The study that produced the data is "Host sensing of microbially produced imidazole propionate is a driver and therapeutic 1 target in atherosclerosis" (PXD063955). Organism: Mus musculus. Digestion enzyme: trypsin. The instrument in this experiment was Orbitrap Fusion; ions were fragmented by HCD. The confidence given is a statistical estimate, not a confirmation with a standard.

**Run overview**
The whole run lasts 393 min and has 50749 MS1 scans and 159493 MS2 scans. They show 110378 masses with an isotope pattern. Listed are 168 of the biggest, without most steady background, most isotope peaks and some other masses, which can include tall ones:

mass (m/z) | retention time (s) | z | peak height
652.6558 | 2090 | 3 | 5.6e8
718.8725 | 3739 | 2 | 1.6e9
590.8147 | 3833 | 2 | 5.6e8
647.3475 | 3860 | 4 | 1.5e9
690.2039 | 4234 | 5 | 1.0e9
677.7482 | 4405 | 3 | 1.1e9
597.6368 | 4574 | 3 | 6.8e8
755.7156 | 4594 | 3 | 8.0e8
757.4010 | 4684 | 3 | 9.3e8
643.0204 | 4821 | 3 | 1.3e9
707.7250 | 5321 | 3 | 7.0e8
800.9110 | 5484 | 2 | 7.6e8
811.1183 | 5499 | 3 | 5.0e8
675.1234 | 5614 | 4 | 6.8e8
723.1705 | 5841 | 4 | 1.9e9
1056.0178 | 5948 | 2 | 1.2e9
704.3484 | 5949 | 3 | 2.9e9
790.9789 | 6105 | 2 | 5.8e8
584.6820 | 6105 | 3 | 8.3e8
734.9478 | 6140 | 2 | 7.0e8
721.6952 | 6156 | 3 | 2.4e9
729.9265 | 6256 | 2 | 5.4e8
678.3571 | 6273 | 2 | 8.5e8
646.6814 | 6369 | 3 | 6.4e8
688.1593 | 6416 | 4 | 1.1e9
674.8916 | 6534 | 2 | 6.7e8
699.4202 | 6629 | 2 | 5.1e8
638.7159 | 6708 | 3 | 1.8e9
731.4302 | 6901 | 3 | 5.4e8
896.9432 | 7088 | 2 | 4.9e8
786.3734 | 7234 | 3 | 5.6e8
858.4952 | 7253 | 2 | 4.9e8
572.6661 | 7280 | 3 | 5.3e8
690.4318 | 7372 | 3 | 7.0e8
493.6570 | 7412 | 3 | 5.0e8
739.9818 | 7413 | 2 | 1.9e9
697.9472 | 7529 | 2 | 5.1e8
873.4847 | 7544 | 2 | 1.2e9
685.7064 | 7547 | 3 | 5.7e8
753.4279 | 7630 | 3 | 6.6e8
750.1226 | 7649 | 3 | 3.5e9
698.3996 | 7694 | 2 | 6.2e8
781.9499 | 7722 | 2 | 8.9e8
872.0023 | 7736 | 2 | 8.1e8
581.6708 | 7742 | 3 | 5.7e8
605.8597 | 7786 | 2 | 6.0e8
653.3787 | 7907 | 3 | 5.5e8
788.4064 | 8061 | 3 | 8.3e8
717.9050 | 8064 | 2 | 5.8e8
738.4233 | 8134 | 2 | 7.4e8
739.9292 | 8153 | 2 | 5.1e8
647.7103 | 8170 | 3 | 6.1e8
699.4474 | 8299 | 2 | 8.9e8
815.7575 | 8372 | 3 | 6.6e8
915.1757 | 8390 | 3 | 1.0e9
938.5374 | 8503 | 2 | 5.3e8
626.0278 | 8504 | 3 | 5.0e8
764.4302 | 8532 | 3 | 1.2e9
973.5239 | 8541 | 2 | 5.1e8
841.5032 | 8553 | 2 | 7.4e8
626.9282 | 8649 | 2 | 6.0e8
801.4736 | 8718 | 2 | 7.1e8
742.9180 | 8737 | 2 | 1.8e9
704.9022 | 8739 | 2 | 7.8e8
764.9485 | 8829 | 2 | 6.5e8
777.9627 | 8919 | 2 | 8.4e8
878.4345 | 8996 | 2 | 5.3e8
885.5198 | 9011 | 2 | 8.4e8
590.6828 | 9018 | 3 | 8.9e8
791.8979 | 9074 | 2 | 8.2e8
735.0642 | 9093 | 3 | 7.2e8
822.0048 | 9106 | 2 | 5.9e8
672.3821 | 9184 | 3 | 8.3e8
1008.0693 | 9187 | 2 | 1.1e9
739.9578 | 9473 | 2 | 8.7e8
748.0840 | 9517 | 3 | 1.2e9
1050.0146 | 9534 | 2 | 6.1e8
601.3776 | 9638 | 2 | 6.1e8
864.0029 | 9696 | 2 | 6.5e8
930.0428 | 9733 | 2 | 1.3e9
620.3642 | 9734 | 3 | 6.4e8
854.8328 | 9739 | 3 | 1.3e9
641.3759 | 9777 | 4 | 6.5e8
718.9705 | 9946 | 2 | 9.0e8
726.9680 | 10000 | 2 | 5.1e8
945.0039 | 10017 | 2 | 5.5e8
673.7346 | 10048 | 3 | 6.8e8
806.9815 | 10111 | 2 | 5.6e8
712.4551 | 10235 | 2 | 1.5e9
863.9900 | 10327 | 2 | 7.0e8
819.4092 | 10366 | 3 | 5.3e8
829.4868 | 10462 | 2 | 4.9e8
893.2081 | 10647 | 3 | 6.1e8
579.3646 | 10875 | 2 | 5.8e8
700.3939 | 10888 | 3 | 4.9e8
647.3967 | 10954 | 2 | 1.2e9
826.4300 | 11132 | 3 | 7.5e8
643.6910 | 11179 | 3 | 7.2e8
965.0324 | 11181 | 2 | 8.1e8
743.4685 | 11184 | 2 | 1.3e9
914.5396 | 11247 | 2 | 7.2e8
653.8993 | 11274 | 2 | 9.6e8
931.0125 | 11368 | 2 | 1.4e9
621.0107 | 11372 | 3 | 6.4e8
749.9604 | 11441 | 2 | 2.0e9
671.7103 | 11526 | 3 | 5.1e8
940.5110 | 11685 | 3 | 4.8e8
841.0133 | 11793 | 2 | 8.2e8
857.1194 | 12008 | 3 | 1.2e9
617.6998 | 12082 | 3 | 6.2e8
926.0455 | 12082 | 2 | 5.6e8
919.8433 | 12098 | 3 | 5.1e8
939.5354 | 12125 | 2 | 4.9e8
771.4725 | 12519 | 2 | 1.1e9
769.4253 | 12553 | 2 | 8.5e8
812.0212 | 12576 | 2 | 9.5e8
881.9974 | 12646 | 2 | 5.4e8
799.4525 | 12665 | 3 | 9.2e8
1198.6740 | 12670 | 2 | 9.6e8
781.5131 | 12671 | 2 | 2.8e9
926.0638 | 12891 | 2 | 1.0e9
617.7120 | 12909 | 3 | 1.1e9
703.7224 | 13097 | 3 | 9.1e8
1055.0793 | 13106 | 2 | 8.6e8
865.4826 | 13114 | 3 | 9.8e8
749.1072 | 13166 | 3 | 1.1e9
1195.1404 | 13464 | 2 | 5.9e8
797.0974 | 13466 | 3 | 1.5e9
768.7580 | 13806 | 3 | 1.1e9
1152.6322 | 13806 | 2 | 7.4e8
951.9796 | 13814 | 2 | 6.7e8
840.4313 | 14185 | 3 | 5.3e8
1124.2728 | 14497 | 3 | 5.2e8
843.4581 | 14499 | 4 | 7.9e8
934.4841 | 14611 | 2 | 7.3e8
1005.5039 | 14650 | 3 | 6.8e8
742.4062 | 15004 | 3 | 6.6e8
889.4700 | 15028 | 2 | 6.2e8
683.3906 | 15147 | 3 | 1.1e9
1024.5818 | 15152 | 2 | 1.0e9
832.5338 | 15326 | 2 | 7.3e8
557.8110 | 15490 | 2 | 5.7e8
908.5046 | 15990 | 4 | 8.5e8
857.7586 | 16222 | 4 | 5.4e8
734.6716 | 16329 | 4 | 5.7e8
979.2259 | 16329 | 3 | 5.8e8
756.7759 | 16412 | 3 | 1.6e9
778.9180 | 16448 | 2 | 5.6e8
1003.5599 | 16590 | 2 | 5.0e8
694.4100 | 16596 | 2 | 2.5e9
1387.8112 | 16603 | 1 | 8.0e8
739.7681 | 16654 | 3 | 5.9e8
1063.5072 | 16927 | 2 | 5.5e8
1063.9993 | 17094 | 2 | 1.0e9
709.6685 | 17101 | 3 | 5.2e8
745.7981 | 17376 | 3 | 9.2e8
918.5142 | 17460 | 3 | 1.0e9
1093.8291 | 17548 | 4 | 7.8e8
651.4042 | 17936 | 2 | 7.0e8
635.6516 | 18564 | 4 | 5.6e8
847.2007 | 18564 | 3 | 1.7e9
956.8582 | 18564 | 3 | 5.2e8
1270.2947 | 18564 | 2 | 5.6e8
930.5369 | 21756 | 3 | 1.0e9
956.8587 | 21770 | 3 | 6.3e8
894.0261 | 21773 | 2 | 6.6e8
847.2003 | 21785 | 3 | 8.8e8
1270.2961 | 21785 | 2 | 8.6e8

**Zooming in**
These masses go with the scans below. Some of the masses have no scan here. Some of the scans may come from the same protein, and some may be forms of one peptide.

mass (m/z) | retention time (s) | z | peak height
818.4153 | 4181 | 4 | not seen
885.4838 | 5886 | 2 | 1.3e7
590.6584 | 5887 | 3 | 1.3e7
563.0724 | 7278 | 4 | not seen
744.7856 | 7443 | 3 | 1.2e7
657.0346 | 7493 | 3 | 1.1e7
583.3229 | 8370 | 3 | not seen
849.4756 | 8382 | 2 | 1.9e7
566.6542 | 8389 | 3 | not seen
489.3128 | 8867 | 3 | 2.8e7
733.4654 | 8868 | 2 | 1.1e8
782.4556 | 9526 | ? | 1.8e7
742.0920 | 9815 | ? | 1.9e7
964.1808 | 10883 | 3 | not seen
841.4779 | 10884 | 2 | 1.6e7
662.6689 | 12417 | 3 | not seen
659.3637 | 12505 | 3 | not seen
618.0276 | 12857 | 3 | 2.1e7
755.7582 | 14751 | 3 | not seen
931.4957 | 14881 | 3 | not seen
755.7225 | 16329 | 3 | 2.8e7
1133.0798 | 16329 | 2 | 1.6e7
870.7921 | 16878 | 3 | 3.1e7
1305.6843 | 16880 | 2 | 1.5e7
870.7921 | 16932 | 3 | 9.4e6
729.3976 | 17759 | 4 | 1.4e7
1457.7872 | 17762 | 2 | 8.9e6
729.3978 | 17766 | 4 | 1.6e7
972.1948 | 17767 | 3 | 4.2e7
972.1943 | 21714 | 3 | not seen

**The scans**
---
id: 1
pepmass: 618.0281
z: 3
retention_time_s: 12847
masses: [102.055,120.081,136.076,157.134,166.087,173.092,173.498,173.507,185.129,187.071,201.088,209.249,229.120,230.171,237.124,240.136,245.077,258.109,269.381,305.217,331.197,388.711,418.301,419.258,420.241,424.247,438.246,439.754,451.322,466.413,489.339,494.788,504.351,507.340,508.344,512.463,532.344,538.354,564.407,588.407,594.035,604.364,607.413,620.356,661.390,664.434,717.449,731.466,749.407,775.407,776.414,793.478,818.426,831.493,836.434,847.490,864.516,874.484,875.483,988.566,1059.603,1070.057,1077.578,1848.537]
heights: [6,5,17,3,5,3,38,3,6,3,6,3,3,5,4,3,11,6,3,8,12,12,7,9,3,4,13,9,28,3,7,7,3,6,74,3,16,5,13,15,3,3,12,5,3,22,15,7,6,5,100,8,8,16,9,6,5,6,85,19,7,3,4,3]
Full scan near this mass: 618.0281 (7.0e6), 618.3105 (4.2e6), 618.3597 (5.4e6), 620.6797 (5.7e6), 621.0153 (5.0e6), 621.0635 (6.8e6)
Interpretation: unidentified

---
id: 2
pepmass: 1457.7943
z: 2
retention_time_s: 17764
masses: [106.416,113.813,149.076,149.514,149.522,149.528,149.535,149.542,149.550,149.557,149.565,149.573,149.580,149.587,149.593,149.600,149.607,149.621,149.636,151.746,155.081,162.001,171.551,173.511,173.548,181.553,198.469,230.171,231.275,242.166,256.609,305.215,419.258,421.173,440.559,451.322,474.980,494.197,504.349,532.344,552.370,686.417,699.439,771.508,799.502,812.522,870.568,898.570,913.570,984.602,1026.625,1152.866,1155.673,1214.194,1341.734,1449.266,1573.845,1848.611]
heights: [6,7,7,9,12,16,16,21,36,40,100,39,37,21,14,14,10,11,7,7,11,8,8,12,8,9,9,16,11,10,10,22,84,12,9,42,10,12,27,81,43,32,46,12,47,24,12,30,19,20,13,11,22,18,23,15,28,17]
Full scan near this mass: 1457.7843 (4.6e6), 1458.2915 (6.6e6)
Interpretation: [+304.2071]-NLPGLVQEGEPFSEEATLFTK[+304.2071]
How sure: secure, 99%
Labelled peaks:
- y1+ +K[+304.2071], 451.322
- y2+ +T, 552.370
- y3+ +F, 699.439
- y4+ +L, 812.522
- y5+ +T, 913.570
- y6+ +A, 984.602
- y11+, 1573.845
- b1+ +[+304.2071]-N, 419.258
- b2+ +L, 532.344
- b4+ +PG, 686.417
- b5+ +L, 799.502
- b6+ +V, 898.570
- b7+ +Q, 1026.625
- b8+ +E, 1155.673
- b10+ +GE, 1341.734
- a2+, 504.349
- a5+, 771.508
- precursor-NH3++, 1449.266
- internal PG, 155.081
- cleaved tag, 305.215

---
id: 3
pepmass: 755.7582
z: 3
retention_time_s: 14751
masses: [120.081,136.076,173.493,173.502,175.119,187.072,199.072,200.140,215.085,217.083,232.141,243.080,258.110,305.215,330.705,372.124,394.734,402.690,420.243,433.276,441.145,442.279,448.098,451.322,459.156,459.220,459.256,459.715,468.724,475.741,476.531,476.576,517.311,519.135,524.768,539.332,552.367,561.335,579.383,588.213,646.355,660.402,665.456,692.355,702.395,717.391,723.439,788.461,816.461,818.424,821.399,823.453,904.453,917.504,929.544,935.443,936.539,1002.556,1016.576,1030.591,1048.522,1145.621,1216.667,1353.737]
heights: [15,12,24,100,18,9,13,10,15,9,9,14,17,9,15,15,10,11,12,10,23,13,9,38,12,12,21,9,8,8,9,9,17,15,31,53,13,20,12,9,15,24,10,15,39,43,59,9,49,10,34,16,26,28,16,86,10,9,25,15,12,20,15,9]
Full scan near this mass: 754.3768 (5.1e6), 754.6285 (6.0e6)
Interpretation: [+304.2071]-QQVQELLGELDEQK[+304.2071]
How sure: secure, 99%
Labelled peaks:
- y1+ +K[+304.2071], 451.322
- y2+ +Q, 579.383
- y4+ +DE, 823.453
- y5+ +L, 936.539
- b1+ +[+304.2071]-Q, 433.276
- b2+ +Q, 561.335
- b3+ +V, 660.402
- b4+ +Q, 788.461
- b5+ +E, 917.504
- b6+ +L, 1030.591
- cleaved tag, 305.215
Likely also present: [+304.2071]-DTNGENIAESLVAEGLATR (3+), giving y1+ 175.119, y5+ 517.311, y6+ 646.355, b4+ 692.355, y7+ 717.391, y8+ 816.461, b5+ 821.399, y9+ 929.544, b6+ 935.443, y10+ 1016.576, b7+ 1048.522, y11+ 1145.621, y12+ 1216.667

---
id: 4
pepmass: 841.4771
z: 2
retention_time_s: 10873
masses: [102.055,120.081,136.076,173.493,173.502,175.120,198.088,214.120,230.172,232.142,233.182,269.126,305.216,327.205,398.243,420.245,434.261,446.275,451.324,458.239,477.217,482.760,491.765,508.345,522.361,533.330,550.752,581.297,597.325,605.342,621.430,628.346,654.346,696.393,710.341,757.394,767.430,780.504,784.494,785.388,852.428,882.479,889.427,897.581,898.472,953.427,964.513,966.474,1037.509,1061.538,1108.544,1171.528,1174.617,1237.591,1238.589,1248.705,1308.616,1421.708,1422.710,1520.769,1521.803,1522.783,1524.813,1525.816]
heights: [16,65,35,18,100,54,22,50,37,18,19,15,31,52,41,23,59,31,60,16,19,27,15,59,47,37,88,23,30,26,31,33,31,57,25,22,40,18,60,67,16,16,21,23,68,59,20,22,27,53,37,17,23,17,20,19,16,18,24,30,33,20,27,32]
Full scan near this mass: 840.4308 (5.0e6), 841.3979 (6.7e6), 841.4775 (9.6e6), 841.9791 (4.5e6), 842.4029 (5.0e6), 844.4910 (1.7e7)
Interpretation: [+304.2071]-EYGMIYLGK[+304.2071]
How sure: secure, 99%
Labelled peaks:
- y1+ +K[+304.2071], 451.324
- y2+ +G, 508.345
- y3+ +L, 621.430
- y4+ +Y, 784.494
- y5+ +I, 897.581
- y8+ +YGM, 1248.705
- b1+ +[+304.2071]-E, 434.261
- b2+ +Y, 597.325
- b3+ +G, 654.346
- b4+ +M, 785.388
- b5+ +I, 898.472
- b6+ +Y, 1061.538
- b7+ +L, 1174.617
- a4+, 757.394
- Imm-E, 102.055
- Imm-Y, 136.076
- cleaved tag, 305.216
Likely also present: [+304.2071]-EM[+15.9949]EENFALEAANYQDTIGR (3+), giving y1+ 175.120, y2+ 232.142, y4+ 446.275, b2+ 581.297, b3+ 710.341, y7+ 852.428, b5+ 953.427, y8+ 966.474, y9+ 1037.509, y10+ 1108.544, b7+ 1171.528, y11+ 1237.591, y13+ 1421.708

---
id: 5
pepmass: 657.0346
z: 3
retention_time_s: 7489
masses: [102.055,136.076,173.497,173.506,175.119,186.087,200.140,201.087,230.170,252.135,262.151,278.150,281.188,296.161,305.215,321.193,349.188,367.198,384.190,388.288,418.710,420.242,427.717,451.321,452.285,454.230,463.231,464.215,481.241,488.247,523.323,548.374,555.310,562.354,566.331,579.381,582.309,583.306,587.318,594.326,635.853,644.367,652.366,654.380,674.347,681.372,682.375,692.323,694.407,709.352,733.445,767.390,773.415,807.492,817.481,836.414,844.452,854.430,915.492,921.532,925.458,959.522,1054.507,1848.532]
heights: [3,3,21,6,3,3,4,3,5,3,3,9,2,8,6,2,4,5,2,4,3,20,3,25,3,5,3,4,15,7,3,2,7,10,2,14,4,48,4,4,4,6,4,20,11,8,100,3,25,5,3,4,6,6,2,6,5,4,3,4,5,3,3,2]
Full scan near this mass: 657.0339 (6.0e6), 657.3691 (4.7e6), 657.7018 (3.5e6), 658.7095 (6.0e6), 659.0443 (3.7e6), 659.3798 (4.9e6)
Interpretation: [+304.2071]-DYVPPTANLDQK[+304.2071]
How sure: secure, 99%
Labelled peaks:
- y1+ +K[+304.2071], 451.321
- y2+ +Q, 579.381
- y3+ +D, 694.407
- y4+ +L, 807.492
- y5+ +N, 921.532
- y9++, 644.367
- b1+ +[+304.2071]-D, 420.242
- b2+ +Y, 583.306
- b3+ +V, 682.375
- y2-NH3+, 562.354
- y9-NH3++, 635.853
- b6-H2O+, 959.522
- a2+, 555.310
- a3+, 654.380
- internal AN, 186.087
- internal PPT-H2O, 278.150
- internal PPT, 296.161
- internal PPTA, 367.198
- internal PTAN, 384.190
- internal PPTAN, 481.241
- internal PPTANL, 594.326
- Imm-Y, 136.076
- cleaved tag, 305.215
Likely also present: [+304.2071]-FAEDSAEAAVSVPESR (3+), giving y1+ 175.119, y2+ 262.151, y4+ 488.247, b2+ 523.323, y5+ 587.318, b3+ 652.366, y6+ 674.347, b4+ 767.390, y7+ 773.415, y8+ 844.452, y9+ 915.492, b6+ 925.458, b7+ 1054.507

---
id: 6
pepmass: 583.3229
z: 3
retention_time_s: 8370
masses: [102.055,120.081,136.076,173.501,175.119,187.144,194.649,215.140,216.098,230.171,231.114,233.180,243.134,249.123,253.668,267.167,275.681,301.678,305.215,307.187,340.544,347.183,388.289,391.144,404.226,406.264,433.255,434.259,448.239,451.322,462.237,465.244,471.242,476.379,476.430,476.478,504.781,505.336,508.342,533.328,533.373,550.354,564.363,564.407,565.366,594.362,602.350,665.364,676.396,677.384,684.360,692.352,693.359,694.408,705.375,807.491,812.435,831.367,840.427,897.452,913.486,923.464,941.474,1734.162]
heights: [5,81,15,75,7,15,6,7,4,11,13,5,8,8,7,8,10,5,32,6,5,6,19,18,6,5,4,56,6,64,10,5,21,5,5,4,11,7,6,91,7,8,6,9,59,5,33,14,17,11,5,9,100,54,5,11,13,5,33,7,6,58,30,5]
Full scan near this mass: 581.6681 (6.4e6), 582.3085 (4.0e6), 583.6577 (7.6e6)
Interpretation: [+304.2071]-EVC[+57.0215]FTIENK[+304.2071]
How sure: secure, 99%
Labelled peaks:
- y1+ +K[+304.2071], 451.322
- y2+ +N, 565.366
- y3+ +E, 694.408
- y4+ +I, 807.491
- b1+ +[+304.2071]-E, 434.259
- b2+ +V, 533.328
- b3+ +C[+57.0215], 693.359
- b4+ +F, 840.427
- b5+ +T, 941.474
- y3-H2O+, 676.396
- y3-NH3+, 677.384
- b5-H2O+, 923.464
- a1+, 406.264
- a2+, 505.336
- a3+, 665.364
- a4+, 812.435
- a5+, 913.486
- internal TI-CO, 187.144
- internal TI, 215.140
- internal FT-H2O, 231.114
- internal IE, 243.134
- internal FT, 249.123
- Imm-E, 102.055
- Imm-F, 120.081
- cleaved tag, 305.215

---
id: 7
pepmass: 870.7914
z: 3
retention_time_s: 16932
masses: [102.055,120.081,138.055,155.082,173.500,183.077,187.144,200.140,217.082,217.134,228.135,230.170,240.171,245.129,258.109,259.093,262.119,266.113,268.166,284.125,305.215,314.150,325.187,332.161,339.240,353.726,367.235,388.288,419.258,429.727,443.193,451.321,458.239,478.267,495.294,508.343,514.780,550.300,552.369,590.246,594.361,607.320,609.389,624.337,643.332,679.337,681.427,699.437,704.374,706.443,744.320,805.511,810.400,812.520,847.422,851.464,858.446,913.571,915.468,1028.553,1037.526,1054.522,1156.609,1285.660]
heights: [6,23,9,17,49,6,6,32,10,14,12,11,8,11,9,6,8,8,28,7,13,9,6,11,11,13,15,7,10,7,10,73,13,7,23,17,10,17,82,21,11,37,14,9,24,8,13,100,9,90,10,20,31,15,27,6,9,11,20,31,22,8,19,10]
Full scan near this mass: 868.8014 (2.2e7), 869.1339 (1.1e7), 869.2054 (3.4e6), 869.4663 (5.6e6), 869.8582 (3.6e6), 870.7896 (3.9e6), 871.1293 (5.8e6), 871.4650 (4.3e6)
Relative to scan 2, this peptide measures about 304.22 Da lighter. Recurring here: scan 2's y1+, y2+, y3+, y4+ and y5+. Shifted by that mass: scan 2's b5+ to 495.294, b6+ to 594.361, b8+ to 851.464, b10+ to 1037.526.
Interpretation: NLPGLVQEGEPFSEEATLFTK[+304.2071]
How sure: secure, 99%
Labelled peaks:
- y1+ +K[+304.2071], 451.321
- y2+ +T, 552.369
- y3+ +F, 699.437
- y4+ +L, 812.520
- y5+ +T, 913.571
- b2+ +NL, 228.135
- b3+ +P, 325.187
- b5+ +GL, 495.294
- b6+ +V, 594.361
- b8+ +QE, 851.464
- b10+ +GE, 1037.526
- y3-H2O+, 681.427
- b5-NH3+, 478.267
- a2+, 200.140
- internal GEP-H2O, 266.113
- internal LPG, 268.166
- internal GEP, 284.125
- internal PFS-H2O, 314.150
- internal PFS, 332.161
- internal PGLV, 367.235
- internal PFSEE, 590.246
- internal PGLVQE, 624.337
- Imm-E, 102.055
- Imm-F, 120.081
- cleaved tag, 305.215

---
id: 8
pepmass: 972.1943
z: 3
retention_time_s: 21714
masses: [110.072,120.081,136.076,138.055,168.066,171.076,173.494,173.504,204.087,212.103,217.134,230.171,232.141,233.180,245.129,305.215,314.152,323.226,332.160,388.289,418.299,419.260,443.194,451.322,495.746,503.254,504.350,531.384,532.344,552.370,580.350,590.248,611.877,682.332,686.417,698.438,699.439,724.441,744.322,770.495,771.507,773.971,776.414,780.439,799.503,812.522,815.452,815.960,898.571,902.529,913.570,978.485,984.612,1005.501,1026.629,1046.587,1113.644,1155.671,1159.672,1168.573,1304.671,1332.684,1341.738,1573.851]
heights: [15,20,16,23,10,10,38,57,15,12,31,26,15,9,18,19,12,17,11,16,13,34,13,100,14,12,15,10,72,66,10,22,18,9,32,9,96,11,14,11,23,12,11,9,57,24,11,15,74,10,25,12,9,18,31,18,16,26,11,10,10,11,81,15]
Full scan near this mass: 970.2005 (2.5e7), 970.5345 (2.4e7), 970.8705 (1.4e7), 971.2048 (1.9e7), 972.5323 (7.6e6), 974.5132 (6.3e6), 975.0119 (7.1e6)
Same neutral mass as scan 2, in a different charge state, but 66 min later. The peaks in common include scan 2's b10+, y1+, y2+, y3+, y4+, y5+, y6+ and y11+.
Interpretation: [+304.2071]-NLPGLVQEGEPFSEEATLFTK[+304.2071]
How sure: secure, 99%
Labelled peaks:
- y1+ +K[+304.2071], 451.322
- y2+ +T, 552.370
- y3+ +F, 699.439
- y4+ +L, 812.522
- y5+ +T, 913.570
- y6+ +A, 984.612
- y7+ +E, 1113.644
- y11+, 1573.851
- b1+ +[+304.2071]-N, 419.260
- b2+ +L, 532.344
- b4+ +PG, 686.417
- b5+ +L, 799.503
- b6+ +V, 898.571
- b7+ +Q, 1026.629
- b8+ +E, 1155.671
- b10+ +GE, 1341.738
- a2+, 504.350
- a5+, 771.507
- internal PF-CO, 217.134
- internal PF, 245.129
- internal PFS-H2O, 314.152
- internal PFS, 332.160
- internal PFSEE, 590.248
- Imm-F, 120.081
- cleaved tag, 305.215

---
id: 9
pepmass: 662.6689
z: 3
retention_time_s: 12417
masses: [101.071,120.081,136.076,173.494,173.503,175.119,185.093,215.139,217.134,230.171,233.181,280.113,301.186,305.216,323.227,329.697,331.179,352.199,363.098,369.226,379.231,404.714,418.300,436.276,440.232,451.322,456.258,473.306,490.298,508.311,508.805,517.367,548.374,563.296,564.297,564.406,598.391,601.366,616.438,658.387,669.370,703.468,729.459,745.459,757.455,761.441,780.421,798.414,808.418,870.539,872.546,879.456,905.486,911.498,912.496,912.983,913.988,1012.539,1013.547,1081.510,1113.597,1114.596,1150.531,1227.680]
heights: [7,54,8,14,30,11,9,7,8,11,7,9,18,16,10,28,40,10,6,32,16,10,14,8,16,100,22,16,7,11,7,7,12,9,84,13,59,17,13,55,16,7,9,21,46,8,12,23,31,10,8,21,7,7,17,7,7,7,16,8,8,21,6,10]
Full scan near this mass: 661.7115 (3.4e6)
Interpretation: [+304.2071]-GSDPFASDC[+57.0215]FFK[+304.2071]
How sure: secure, 99%
Labelled peaks:
- y1+ +K[+304.2071], 451.322
- y2+ +F, 598.391
- y3+ +F, 745.459
- y4+ +C[+57.0215], 905.486
- b3+ +[+304.2071]-GSD, 564.297
- b5+ +PF, 808.418
- b6+ +A, 879.456
- b8+ +SD, 1081.510
- a5+, 780.421
- internal SDC[+57.0215], 363.098
- Imm-F, 120.081
- cleaved tag, 305.216

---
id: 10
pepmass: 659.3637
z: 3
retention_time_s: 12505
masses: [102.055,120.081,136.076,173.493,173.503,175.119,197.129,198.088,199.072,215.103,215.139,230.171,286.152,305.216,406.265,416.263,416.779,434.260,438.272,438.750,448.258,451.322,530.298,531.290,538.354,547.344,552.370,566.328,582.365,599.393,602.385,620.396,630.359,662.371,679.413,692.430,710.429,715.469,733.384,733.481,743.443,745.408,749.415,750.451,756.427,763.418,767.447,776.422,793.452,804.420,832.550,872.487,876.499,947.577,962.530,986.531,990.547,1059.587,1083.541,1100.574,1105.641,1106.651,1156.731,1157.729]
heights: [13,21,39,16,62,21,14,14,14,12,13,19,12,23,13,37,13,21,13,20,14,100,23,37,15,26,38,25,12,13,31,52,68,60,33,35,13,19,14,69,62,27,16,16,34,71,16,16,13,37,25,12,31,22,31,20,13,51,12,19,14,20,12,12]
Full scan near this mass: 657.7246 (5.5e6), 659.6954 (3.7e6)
Interpretation: [+304.2071]-ELDTLNNEIVDLQR
How sure: probable, 90%
Labelled peaks:
- y1+ +R, 175.119
- y3+ +LQ, 416.263
- y4+ +D, 531.290
- y5+ +V, 630.359
- y6+ +I, 743.443
- y7+ +E, 872.487
- y8+ +N, 986.531
- y9+ +N, 1100.574
- b1+ +[+304.2071]-E, 434.260
- b2+ +L, 547.344
- b3+ +D, 662.371
- b4+ +T, 763.418
- b5+ +L, 876.499
- b6+ +N, 990.547
- y2-NH3+, 286.152
- y9-NH3+, 1083.541
- b4-H2O+, 745.408
- a1+, 406.265
- Imm-E, 102.055
- cleaved tag, 305.216

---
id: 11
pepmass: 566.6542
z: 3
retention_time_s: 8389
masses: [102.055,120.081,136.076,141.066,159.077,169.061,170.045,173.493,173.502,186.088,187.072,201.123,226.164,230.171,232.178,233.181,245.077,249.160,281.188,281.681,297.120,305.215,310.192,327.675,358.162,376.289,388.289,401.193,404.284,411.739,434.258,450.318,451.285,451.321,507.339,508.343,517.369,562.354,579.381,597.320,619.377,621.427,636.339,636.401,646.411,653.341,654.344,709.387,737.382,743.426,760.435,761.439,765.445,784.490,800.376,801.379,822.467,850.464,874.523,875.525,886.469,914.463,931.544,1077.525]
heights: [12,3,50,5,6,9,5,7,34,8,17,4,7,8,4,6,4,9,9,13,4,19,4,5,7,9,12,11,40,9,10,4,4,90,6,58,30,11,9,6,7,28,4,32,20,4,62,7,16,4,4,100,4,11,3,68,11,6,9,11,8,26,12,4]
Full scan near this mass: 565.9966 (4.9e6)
Compared with scan 4, the neutral mass is about 16.00 Da heavier. Shared peaks include that scan's b1+, b2+, b3+, y1+, y2+, y3+ and y4+. Moved by the same mass: scan 4's b4+ to 801.379, b5+ to 914.463, b6+ to 1077.525.
Interpretation: [+304.2071]-EYGM[+15.9949]IYLGK[+304.2071]
How sure: secure, 99%
Labelled peaks:
- y1+ +K[+304.2071], 451.321
- y1++, 226.164
- y2+ +G, 508.343
- y3+ +L, 621.427
- y4+ +Y, 784.490
- b1+ +[+304.2071]-E, 434.258
- b2+ +Y, 597.320
- b3+ +G, 654.344
- b4+ +M[+15.9949], 801.379
- b5+ +I, 914.463
- b6+ +Y, 1077.525
- b3-H2O+, 636.339
- b4-CH4SO+, 737.382
- b5-CH4SO+, 850.464
- a5+, 886.469
- Imm-E, 102.055
- Imm-Y, 136.076
- cleaved tag, 305.215

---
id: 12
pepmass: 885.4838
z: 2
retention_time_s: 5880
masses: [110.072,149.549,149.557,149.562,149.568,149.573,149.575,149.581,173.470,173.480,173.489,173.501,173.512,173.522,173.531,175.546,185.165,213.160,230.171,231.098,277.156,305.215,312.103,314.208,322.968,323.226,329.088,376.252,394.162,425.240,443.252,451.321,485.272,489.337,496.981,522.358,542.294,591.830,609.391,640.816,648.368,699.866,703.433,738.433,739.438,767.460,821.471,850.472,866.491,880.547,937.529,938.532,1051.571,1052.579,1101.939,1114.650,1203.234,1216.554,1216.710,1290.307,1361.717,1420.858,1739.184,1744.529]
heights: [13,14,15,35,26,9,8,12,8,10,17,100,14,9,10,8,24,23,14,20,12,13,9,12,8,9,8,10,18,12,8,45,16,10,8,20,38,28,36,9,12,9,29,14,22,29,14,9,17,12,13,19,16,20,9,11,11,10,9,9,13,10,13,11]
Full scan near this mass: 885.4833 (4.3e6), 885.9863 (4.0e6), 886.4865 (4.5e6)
Interpretation: VITEYLNAQESAK[+304.2071]
How sure: secure, 99%
Labelled peaks:
- y1+ +K[+304.2071], 451.321
- y2+ +A, 522.358
- y3+ +S, 609.391
- y4+ +E, 738.433
- y5+ +Q, 866.491
- y6+ +A, 937.529
- y7+ +N, 1051.571
- b2+ +VI, 213.160
- b3+ +T, 314.208
- b4+ +E, 443.252
- b4-H2O+, 425.240
- a2+, 185.165
- internal TEY, 394.162
- cleaved tag, 305.215
- y7+ isotope, 1052.579

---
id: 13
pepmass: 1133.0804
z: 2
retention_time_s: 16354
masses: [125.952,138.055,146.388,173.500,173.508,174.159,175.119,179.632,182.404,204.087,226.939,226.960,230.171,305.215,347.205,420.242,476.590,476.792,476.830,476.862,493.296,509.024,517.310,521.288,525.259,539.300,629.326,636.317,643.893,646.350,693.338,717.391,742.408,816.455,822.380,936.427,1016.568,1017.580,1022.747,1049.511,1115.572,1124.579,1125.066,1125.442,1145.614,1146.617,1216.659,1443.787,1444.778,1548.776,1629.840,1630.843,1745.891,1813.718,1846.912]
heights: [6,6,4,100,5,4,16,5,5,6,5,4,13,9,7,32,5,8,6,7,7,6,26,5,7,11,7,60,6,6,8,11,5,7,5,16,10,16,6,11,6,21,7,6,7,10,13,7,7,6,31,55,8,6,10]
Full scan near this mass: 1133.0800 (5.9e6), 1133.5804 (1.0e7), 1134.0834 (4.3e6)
Interpretation: [+304.2071]-DTN[+0.9840]GENIAESLVAEGLATR
How sure: secure, 99%
Labelled peaks:
- y1+ +R, 175.119
- y3+ +AT, 347.205
- y5+ +GL, 517.310
- y6+ +E, 646.350
- y7+ +A, 717.391
- y8+ +V, 816.455
- y10+ +SL, 1016.568
- y11+ +E, 1145.614
- y12+ +A, 1216.659
- y14+ +NI, 1443.787
- y16+ +GE, 1629.840
- b1+ +[+304.2071]-D, 420.242
- b2+ +T, 521.288
- b3+ +N[+0.9840], 636.317
- b4+ +G, 693.338
- b5+ +E, 822.380
- b6+ +N, 936.427
- b7+ +I, 1049.511
- b12+, 1548.776
- y6-NH3+, 629.326
- a2+, 493.296
- precursor-NH3++, 1124.579
- cleaved tag, 305.215
- y14+ isotope, 1444.778
- y16+ isotope, 1630.843

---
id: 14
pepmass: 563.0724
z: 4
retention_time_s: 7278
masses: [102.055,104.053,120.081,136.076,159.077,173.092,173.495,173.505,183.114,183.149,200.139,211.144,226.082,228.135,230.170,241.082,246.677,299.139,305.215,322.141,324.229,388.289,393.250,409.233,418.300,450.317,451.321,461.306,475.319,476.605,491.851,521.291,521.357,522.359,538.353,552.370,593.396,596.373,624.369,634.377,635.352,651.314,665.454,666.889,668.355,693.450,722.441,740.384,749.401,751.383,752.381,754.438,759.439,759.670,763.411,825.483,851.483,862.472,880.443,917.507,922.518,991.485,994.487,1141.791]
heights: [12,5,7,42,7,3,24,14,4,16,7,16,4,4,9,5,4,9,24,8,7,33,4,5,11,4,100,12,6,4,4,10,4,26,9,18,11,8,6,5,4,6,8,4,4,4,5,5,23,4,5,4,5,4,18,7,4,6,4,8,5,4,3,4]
Interpretation: SAYYK[+304.2071]PLLSAEEAAK[+304.2071]
How sure: secure, 99%
Labelled peaks:
- y1+ +K[+304.2071], 451.321
- y2+ +A, 522.359
- y3+ +A, 593.396
- y4+ +E, 722.441
- y5+ +E, 851.483
- y6+ +A, 922.518
- y10++, 666.889
- b2+ +SA, 159.077
- b3+ +Y, 322.141
- b5+ +YK[+304.2071], 917.507
- internal PLL, 324.229
- internal YYK[+304.2071], 759.439
- Imm-E, 102.055
- Imm-Y, 136.076
- cleaved tag, 305.215

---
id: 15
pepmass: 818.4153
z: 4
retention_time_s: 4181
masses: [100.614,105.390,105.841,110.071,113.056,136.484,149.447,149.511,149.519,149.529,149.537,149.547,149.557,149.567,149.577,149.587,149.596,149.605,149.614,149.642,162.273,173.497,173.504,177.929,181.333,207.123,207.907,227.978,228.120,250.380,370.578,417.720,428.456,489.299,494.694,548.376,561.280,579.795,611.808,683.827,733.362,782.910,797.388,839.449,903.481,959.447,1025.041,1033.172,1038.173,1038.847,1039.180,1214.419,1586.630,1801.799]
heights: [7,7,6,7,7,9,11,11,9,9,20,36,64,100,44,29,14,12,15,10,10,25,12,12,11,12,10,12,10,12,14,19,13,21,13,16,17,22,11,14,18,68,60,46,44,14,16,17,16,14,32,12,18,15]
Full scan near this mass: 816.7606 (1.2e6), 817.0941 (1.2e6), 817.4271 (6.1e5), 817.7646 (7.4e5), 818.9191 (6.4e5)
Interpretation: [+304.2071]-REEDSAETGSVQIGSAEQDRPLC[+57.0215]K[+304.2071]
How sure: probable, 90%
Labelled peaks:
- y5++, 489.299
- y11++, 782.910
- y12++ +I, 839.449
- y13++ +Q, 903.481
- y16++ +GSV, 1025.041
- b4++, 417.720
- b7++ +SAE, 561.280
- b8++ +T, 611.808
- b10++ +GS, 683.827
- b11++ +V, 733.362
- b12++ +Q, 797.388

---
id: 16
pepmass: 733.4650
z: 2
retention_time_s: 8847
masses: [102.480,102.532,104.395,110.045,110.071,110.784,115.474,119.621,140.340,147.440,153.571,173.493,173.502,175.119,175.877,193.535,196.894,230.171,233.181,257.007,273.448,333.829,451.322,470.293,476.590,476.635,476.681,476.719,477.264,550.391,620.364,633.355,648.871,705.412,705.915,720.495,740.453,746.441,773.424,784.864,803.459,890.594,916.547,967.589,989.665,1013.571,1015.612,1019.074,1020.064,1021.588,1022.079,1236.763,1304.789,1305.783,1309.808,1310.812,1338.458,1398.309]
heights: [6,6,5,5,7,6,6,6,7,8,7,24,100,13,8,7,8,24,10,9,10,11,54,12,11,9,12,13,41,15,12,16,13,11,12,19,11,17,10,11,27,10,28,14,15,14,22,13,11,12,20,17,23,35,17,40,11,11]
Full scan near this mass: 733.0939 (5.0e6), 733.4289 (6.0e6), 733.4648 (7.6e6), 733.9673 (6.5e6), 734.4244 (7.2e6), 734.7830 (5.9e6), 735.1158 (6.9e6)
Interpretation: [+304.2071]-GDVGLGLVK[+304.2071]
How sure: secure, 99%
Labelled peaks:
- y1+ +K[+304.2071], 451.322
- y2+ +V, 550.391
- y4+ +GL, 720.495
- y6+ +GL, 890.594
- y7+ +V, 989.665
- b2+ +[+304.2071]-GD, 477.264
- b4+ +VG, 633.355
- b5+ +L, 746.441
- b6+ +G, 803.459
- b7+ +L, 916.547
- b8+ +V, 1015.612

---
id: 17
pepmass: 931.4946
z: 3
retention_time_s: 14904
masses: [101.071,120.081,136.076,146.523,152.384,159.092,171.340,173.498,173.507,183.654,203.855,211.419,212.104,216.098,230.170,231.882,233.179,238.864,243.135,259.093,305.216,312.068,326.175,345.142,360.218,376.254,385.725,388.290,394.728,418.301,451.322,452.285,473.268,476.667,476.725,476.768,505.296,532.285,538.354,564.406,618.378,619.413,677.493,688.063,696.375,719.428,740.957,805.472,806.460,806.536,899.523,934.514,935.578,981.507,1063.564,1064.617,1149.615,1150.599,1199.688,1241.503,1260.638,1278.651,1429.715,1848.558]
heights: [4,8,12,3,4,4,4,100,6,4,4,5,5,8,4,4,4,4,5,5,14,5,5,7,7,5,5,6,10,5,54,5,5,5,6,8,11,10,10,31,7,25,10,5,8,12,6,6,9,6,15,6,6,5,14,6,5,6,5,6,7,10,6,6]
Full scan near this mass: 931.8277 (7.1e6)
Interpretation: [+304.2071]-AEITSQESQISSYEEELLK[+304.2071]
How sure: secure, 99%
Labelled peaks:
- y1+ +K[+304.2071], 451.322
- y2+ +L, 564.406
- y3+ +L, 677.493
- y4+ +E, 806.536
- y5+ +E, 935.578
- y6+ +E, 1064.617
- b1+ +[+304.2071]-A, 376.254
- b2+ +E, 505.296
- b3+ +I, 618.378
- b4+ +T, 719.428
- b5+ +S, 806.460
- b6+ +Q, 934.514
- b7+ +E, 1063.564
- b8+ +S, 1150.599
- b9+ +Q, 1278.651
- b9-H2O+, 1260.638
- internal SQE, 345.142
- Imm-Q, 101.071
- Imm-Y, 136.076
- cleaved tag, 305.216

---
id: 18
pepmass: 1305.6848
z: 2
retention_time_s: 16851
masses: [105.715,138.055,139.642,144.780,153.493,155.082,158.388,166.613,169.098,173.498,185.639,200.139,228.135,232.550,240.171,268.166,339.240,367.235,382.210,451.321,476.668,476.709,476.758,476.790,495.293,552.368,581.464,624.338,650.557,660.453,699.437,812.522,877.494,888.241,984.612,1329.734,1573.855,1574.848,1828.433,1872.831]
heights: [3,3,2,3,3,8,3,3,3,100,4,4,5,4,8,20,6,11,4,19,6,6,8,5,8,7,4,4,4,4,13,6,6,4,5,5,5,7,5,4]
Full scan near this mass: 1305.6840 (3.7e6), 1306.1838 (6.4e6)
Same neutral mass as scan 7, in a different charge state. Shared peaks include that scan's b2+, b5+, y1+, y2+, y3+ and y4+.
Interpretation: NLPGLVQEGEPFSEEATLFTK[+304.2071]
How sure: secure, 99%
Labelled peaks:
- y1+ +K[+304.2071], 451.321
- y2+ +T, 552.368
- y3+ +F, 699.437
- y4+ +L, 812.522
- y6+ +AT, 984.612
- y9+ +SEE, 1329.734
- y11+ +PF, 1573.855
- b2+ +NL, 228.135
- b4+ +PG, 382.210
- b5+ +L, 495.293
- a2+, 200.139
- internal LPG, 268.166
- internal PGLV, 367.235
- internal PGLVQE, 624.338
- y11+ isotope, 1574.848

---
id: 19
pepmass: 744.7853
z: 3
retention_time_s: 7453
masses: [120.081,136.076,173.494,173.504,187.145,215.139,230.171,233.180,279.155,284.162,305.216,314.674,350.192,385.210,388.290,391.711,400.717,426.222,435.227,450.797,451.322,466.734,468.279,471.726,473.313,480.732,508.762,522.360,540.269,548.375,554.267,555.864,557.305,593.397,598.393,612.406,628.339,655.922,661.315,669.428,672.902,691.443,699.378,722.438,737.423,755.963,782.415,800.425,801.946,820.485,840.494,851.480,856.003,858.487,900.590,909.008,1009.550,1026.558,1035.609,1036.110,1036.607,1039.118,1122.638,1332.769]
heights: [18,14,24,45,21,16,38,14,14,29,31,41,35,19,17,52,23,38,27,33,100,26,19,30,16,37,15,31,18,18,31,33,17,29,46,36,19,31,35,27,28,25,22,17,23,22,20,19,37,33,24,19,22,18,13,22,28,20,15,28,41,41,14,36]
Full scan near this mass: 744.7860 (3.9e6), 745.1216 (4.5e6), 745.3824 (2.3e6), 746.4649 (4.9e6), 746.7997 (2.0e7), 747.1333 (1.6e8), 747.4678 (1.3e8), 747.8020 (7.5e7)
Compared with scan 14, this peptide measures about 16.93 Da lighter. The peaks in common include scan 14's y1+, y2+, y3+, y4+ and y5+. Shifted by that mass: that scan's b5+ to 900.590 (b2+ here).
Interpretation: [+304.2071]-YK[+304.2071]PLLSAEEAAK[+304.2071]
How sure: secure, 99%
Labelled peaks:
- y1+ +K[+304.2071], 451.322
- y2+ +A, 522.360
- y3+ +A, 593.397
- y4+ +E, 722.438
- y5+ +E, 851.480
- y7+ +SA, 1009.550
- y8+ +L, 1122.638
- y10+ +PL, 1332.769
- b1+ +[+304.2071]-Y, 468.279
- b2+ +K[+304.2071], 900.590
- b2++, 450.797
- b4++ +PL, 555.864
- b5++ +L, 612.406
- b6++ +S, 655.922
- b7++ +A, 691.443
- b8++ +E, 755.963
- b9++ +E, 820.485
- b10++ +A, 856.003
- Imm-Y, 136.076
- cleaved tag, 305.216

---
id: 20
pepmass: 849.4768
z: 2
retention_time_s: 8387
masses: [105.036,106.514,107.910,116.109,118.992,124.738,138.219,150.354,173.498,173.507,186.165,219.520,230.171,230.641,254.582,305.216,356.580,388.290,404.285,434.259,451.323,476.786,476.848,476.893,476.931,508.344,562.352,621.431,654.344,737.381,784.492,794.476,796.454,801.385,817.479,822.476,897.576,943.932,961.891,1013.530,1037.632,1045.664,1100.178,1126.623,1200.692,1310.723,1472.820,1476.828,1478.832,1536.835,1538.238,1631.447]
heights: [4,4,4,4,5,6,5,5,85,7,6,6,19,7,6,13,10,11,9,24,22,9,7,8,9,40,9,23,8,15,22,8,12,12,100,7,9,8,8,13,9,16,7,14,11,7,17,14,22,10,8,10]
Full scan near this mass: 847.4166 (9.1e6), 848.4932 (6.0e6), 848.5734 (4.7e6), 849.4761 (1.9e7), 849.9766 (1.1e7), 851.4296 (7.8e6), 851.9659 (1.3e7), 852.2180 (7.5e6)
Same neutral mass as scan 11, in a different charge state and at about the same time. The peaks in common include that scan's b1+, b3+, b4+, y1+, y2+, y3+ and y4+.
Interpretation: [+304.2071]-EYGM[+15.9949]IYLGK[+304.2071]
How sure: secure, 99%
Labelled peaks:
- y1+ +K[+304.2071], 451.323
- y2+ +G, 508.344
- y3+ +L, 621.431
- y4+ +Y, 784.492
- y5+ +I, 897.576
- b1+ +[+304.2071]-E, 434.259
- b3+ +YG, 654.344
- b4+ +M[+15.9949], 801.385
- y7-CH4SO+, 1037.632
- b4-CH4SO+, 737.381
- b6-CH4SO+, 1013.530
- b7-CH4SO+, 1126.623
- precursor-CH4SO++, 817.479
- cleaved tag, 305.216

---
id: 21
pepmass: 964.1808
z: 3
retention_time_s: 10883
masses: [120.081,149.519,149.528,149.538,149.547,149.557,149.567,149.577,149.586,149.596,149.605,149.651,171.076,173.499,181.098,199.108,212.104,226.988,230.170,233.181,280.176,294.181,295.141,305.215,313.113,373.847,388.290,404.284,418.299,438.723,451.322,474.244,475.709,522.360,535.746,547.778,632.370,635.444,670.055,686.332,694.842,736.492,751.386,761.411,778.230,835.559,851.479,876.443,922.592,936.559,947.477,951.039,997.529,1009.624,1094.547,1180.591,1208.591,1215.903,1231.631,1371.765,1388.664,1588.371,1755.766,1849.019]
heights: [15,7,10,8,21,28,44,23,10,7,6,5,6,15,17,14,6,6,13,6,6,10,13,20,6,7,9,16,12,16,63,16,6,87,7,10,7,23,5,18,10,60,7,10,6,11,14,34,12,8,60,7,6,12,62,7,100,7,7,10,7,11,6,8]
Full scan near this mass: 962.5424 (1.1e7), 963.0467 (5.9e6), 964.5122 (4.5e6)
Interpretation: [+304.2071]-VNNEDAFNPTISSSTSSVTIAK[+304.2071]
How sure: secure, 99%
Labelled peaks:
- y1+ +K[+304.2071], 451.322
- y2+ +A, 522.360
- y3+ +I, 635.444
- y4+ +T, 736.492
- y5+ +V, 835.559
- y6+ +S, 922.592
- y7+ +S, 1009.624
- y11+, 1371.765
- b1+ +[+304.2071]-V, 404.284
- b3+ +NN, 632.370
- b4+ +E, 761.411
- b5+ +D, 876.443
- b6+ +A, 947.477
- b7+ +F, 1094.547
- b8+ +N, 1208.591
- a8+, 1180.591
- internal PT-H2O, 181.098
- internal PT, 199.108
- internal NP, 212.104
- Imm-F, 120.081
- cleaved tag, 305.215

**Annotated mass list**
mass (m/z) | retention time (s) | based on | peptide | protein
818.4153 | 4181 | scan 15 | [+304.2071]-REEDSAETGSVQIGSAEQDRPLC[+57.0215]K[+304.2071] | Dido1
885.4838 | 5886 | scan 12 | VITEYLNAQESAK[+304.2071] | Snd1
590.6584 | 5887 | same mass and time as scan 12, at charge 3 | VITEYLNAQESAK[+304.2071] | Snd1
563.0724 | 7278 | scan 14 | SAYYK[+304.2071]PLLSAEEAAK[+304.2071] | Snd1
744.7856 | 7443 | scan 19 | [+304.2071]-YK[+304.2071]PLLSAEEAAK[+304.2071] | Snd1
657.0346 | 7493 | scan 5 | [+304.2071]-DYVPPTANLDQK[+304.2071] | Snd1
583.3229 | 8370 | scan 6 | [+304.2071]-EVC[+57.0215]FTIENK[+304.2071] | Snd1
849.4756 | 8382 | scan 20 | [+304.2071]-EYGM[+15.9949]IYLGK[+304.2071] | Snd1
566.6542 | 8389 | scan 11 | [+304.2071]-EYGM[+15.9949]IYLGK[+304.2071] | Snd1
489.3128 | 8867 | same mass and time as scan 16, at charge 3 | [+304.2071]-GDVGLGLVK[+304.2071] | Snd1
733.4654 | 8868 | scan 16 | [+304.2071]-GDVGLGLVK[+304.2071] | Snd1
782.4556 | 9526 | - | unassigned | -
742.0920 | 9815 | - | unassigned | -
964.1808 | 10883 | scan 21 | [+304.2071]-VNNEDAFNPTISSSTSSVTIAK[+304.2071] | Eps15
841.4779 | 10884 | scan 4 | [+304.2071]-EYGMIYLGK[+304.2071] | Snd1
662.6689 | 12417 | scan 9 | [+304.2071]-GSDPFASDC[+57.0215]FFK[+304.2071] | Eps15
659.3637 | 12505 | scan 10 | [+304.2071]-ELDTLNNEIVDLQR | Eps15
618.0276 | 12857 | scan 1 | unassigned | -
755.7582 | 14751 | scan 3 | [+304.2071]-QQVQELLGELDEQK[+304.2071] | Eps15
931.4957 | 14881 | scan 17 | [+304.2071]-AEITSQESQISSYEEELLK[+304.2071] | Eps15
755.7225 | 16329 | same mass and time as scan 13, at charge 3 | [+304.2071]-DTN[+0.9840]GENIAESLVAEGLATR | Snd1
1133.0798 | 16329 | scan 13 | [+304.2071]-DTN[+0.9840]GENIAESLVAEGLATR | Snd1
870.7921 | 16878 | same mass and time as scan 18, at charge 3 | NLPGLVQEGEPFSEEATLFTK[+304.2071] | Snd1
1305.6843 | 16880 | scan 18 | NLPGLVQEGEPFSEEATLFTK[+304.2071] | Snd1
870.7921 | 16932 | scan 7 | NLPGLVQEGEPFSEEATLFTK[+304.2071] | Snd1
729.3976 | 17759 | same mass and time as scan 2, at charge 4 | [+304.2071]-NLPGLVQEGEPFSEEATLFTK[+304.2071] | Snd1
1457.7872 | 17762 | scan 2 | [+304.2071]-NLPGLVQEGEPFSEEATLFTK[+304.2071] | Snd1
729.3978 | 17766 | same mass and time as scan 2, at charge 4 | [+304.2071]-NLPGLVQEGEPFSEEATLFTK[+304.2071] | Snd1
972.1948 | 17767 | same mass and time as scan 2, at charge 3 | [+304.2071]-NLPGLVQEGEPFSEEATLFTK[+304.2071] | Snd1
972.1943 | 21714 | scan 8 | [+304.2071]-NLPGLVQEGEPFSEEATLFTK[+304.2071] | Snd1

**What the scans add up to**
- Scans 2, 4, 5, 6, 7, 8, 11, 12, 13, 14, 16, 18, 19 and 20: 9 peptides of Staphylococcal nuclease domain-containing protein 1 (Snd1, Q78PY7). These scans cover residues 94-102, 108-135, 328-339, 566-586, 637-651, 849-857 and 874-886 of its 910 residues.
- Scans 3, 9, 10, 17 and 21: 5 peptides of Epidermal growth factor receptor substrate 15 (Eps15, P42567). These scans cover residues 334-347, 392-405, 431-449, 649-660 and 735-756 of its 897 residues.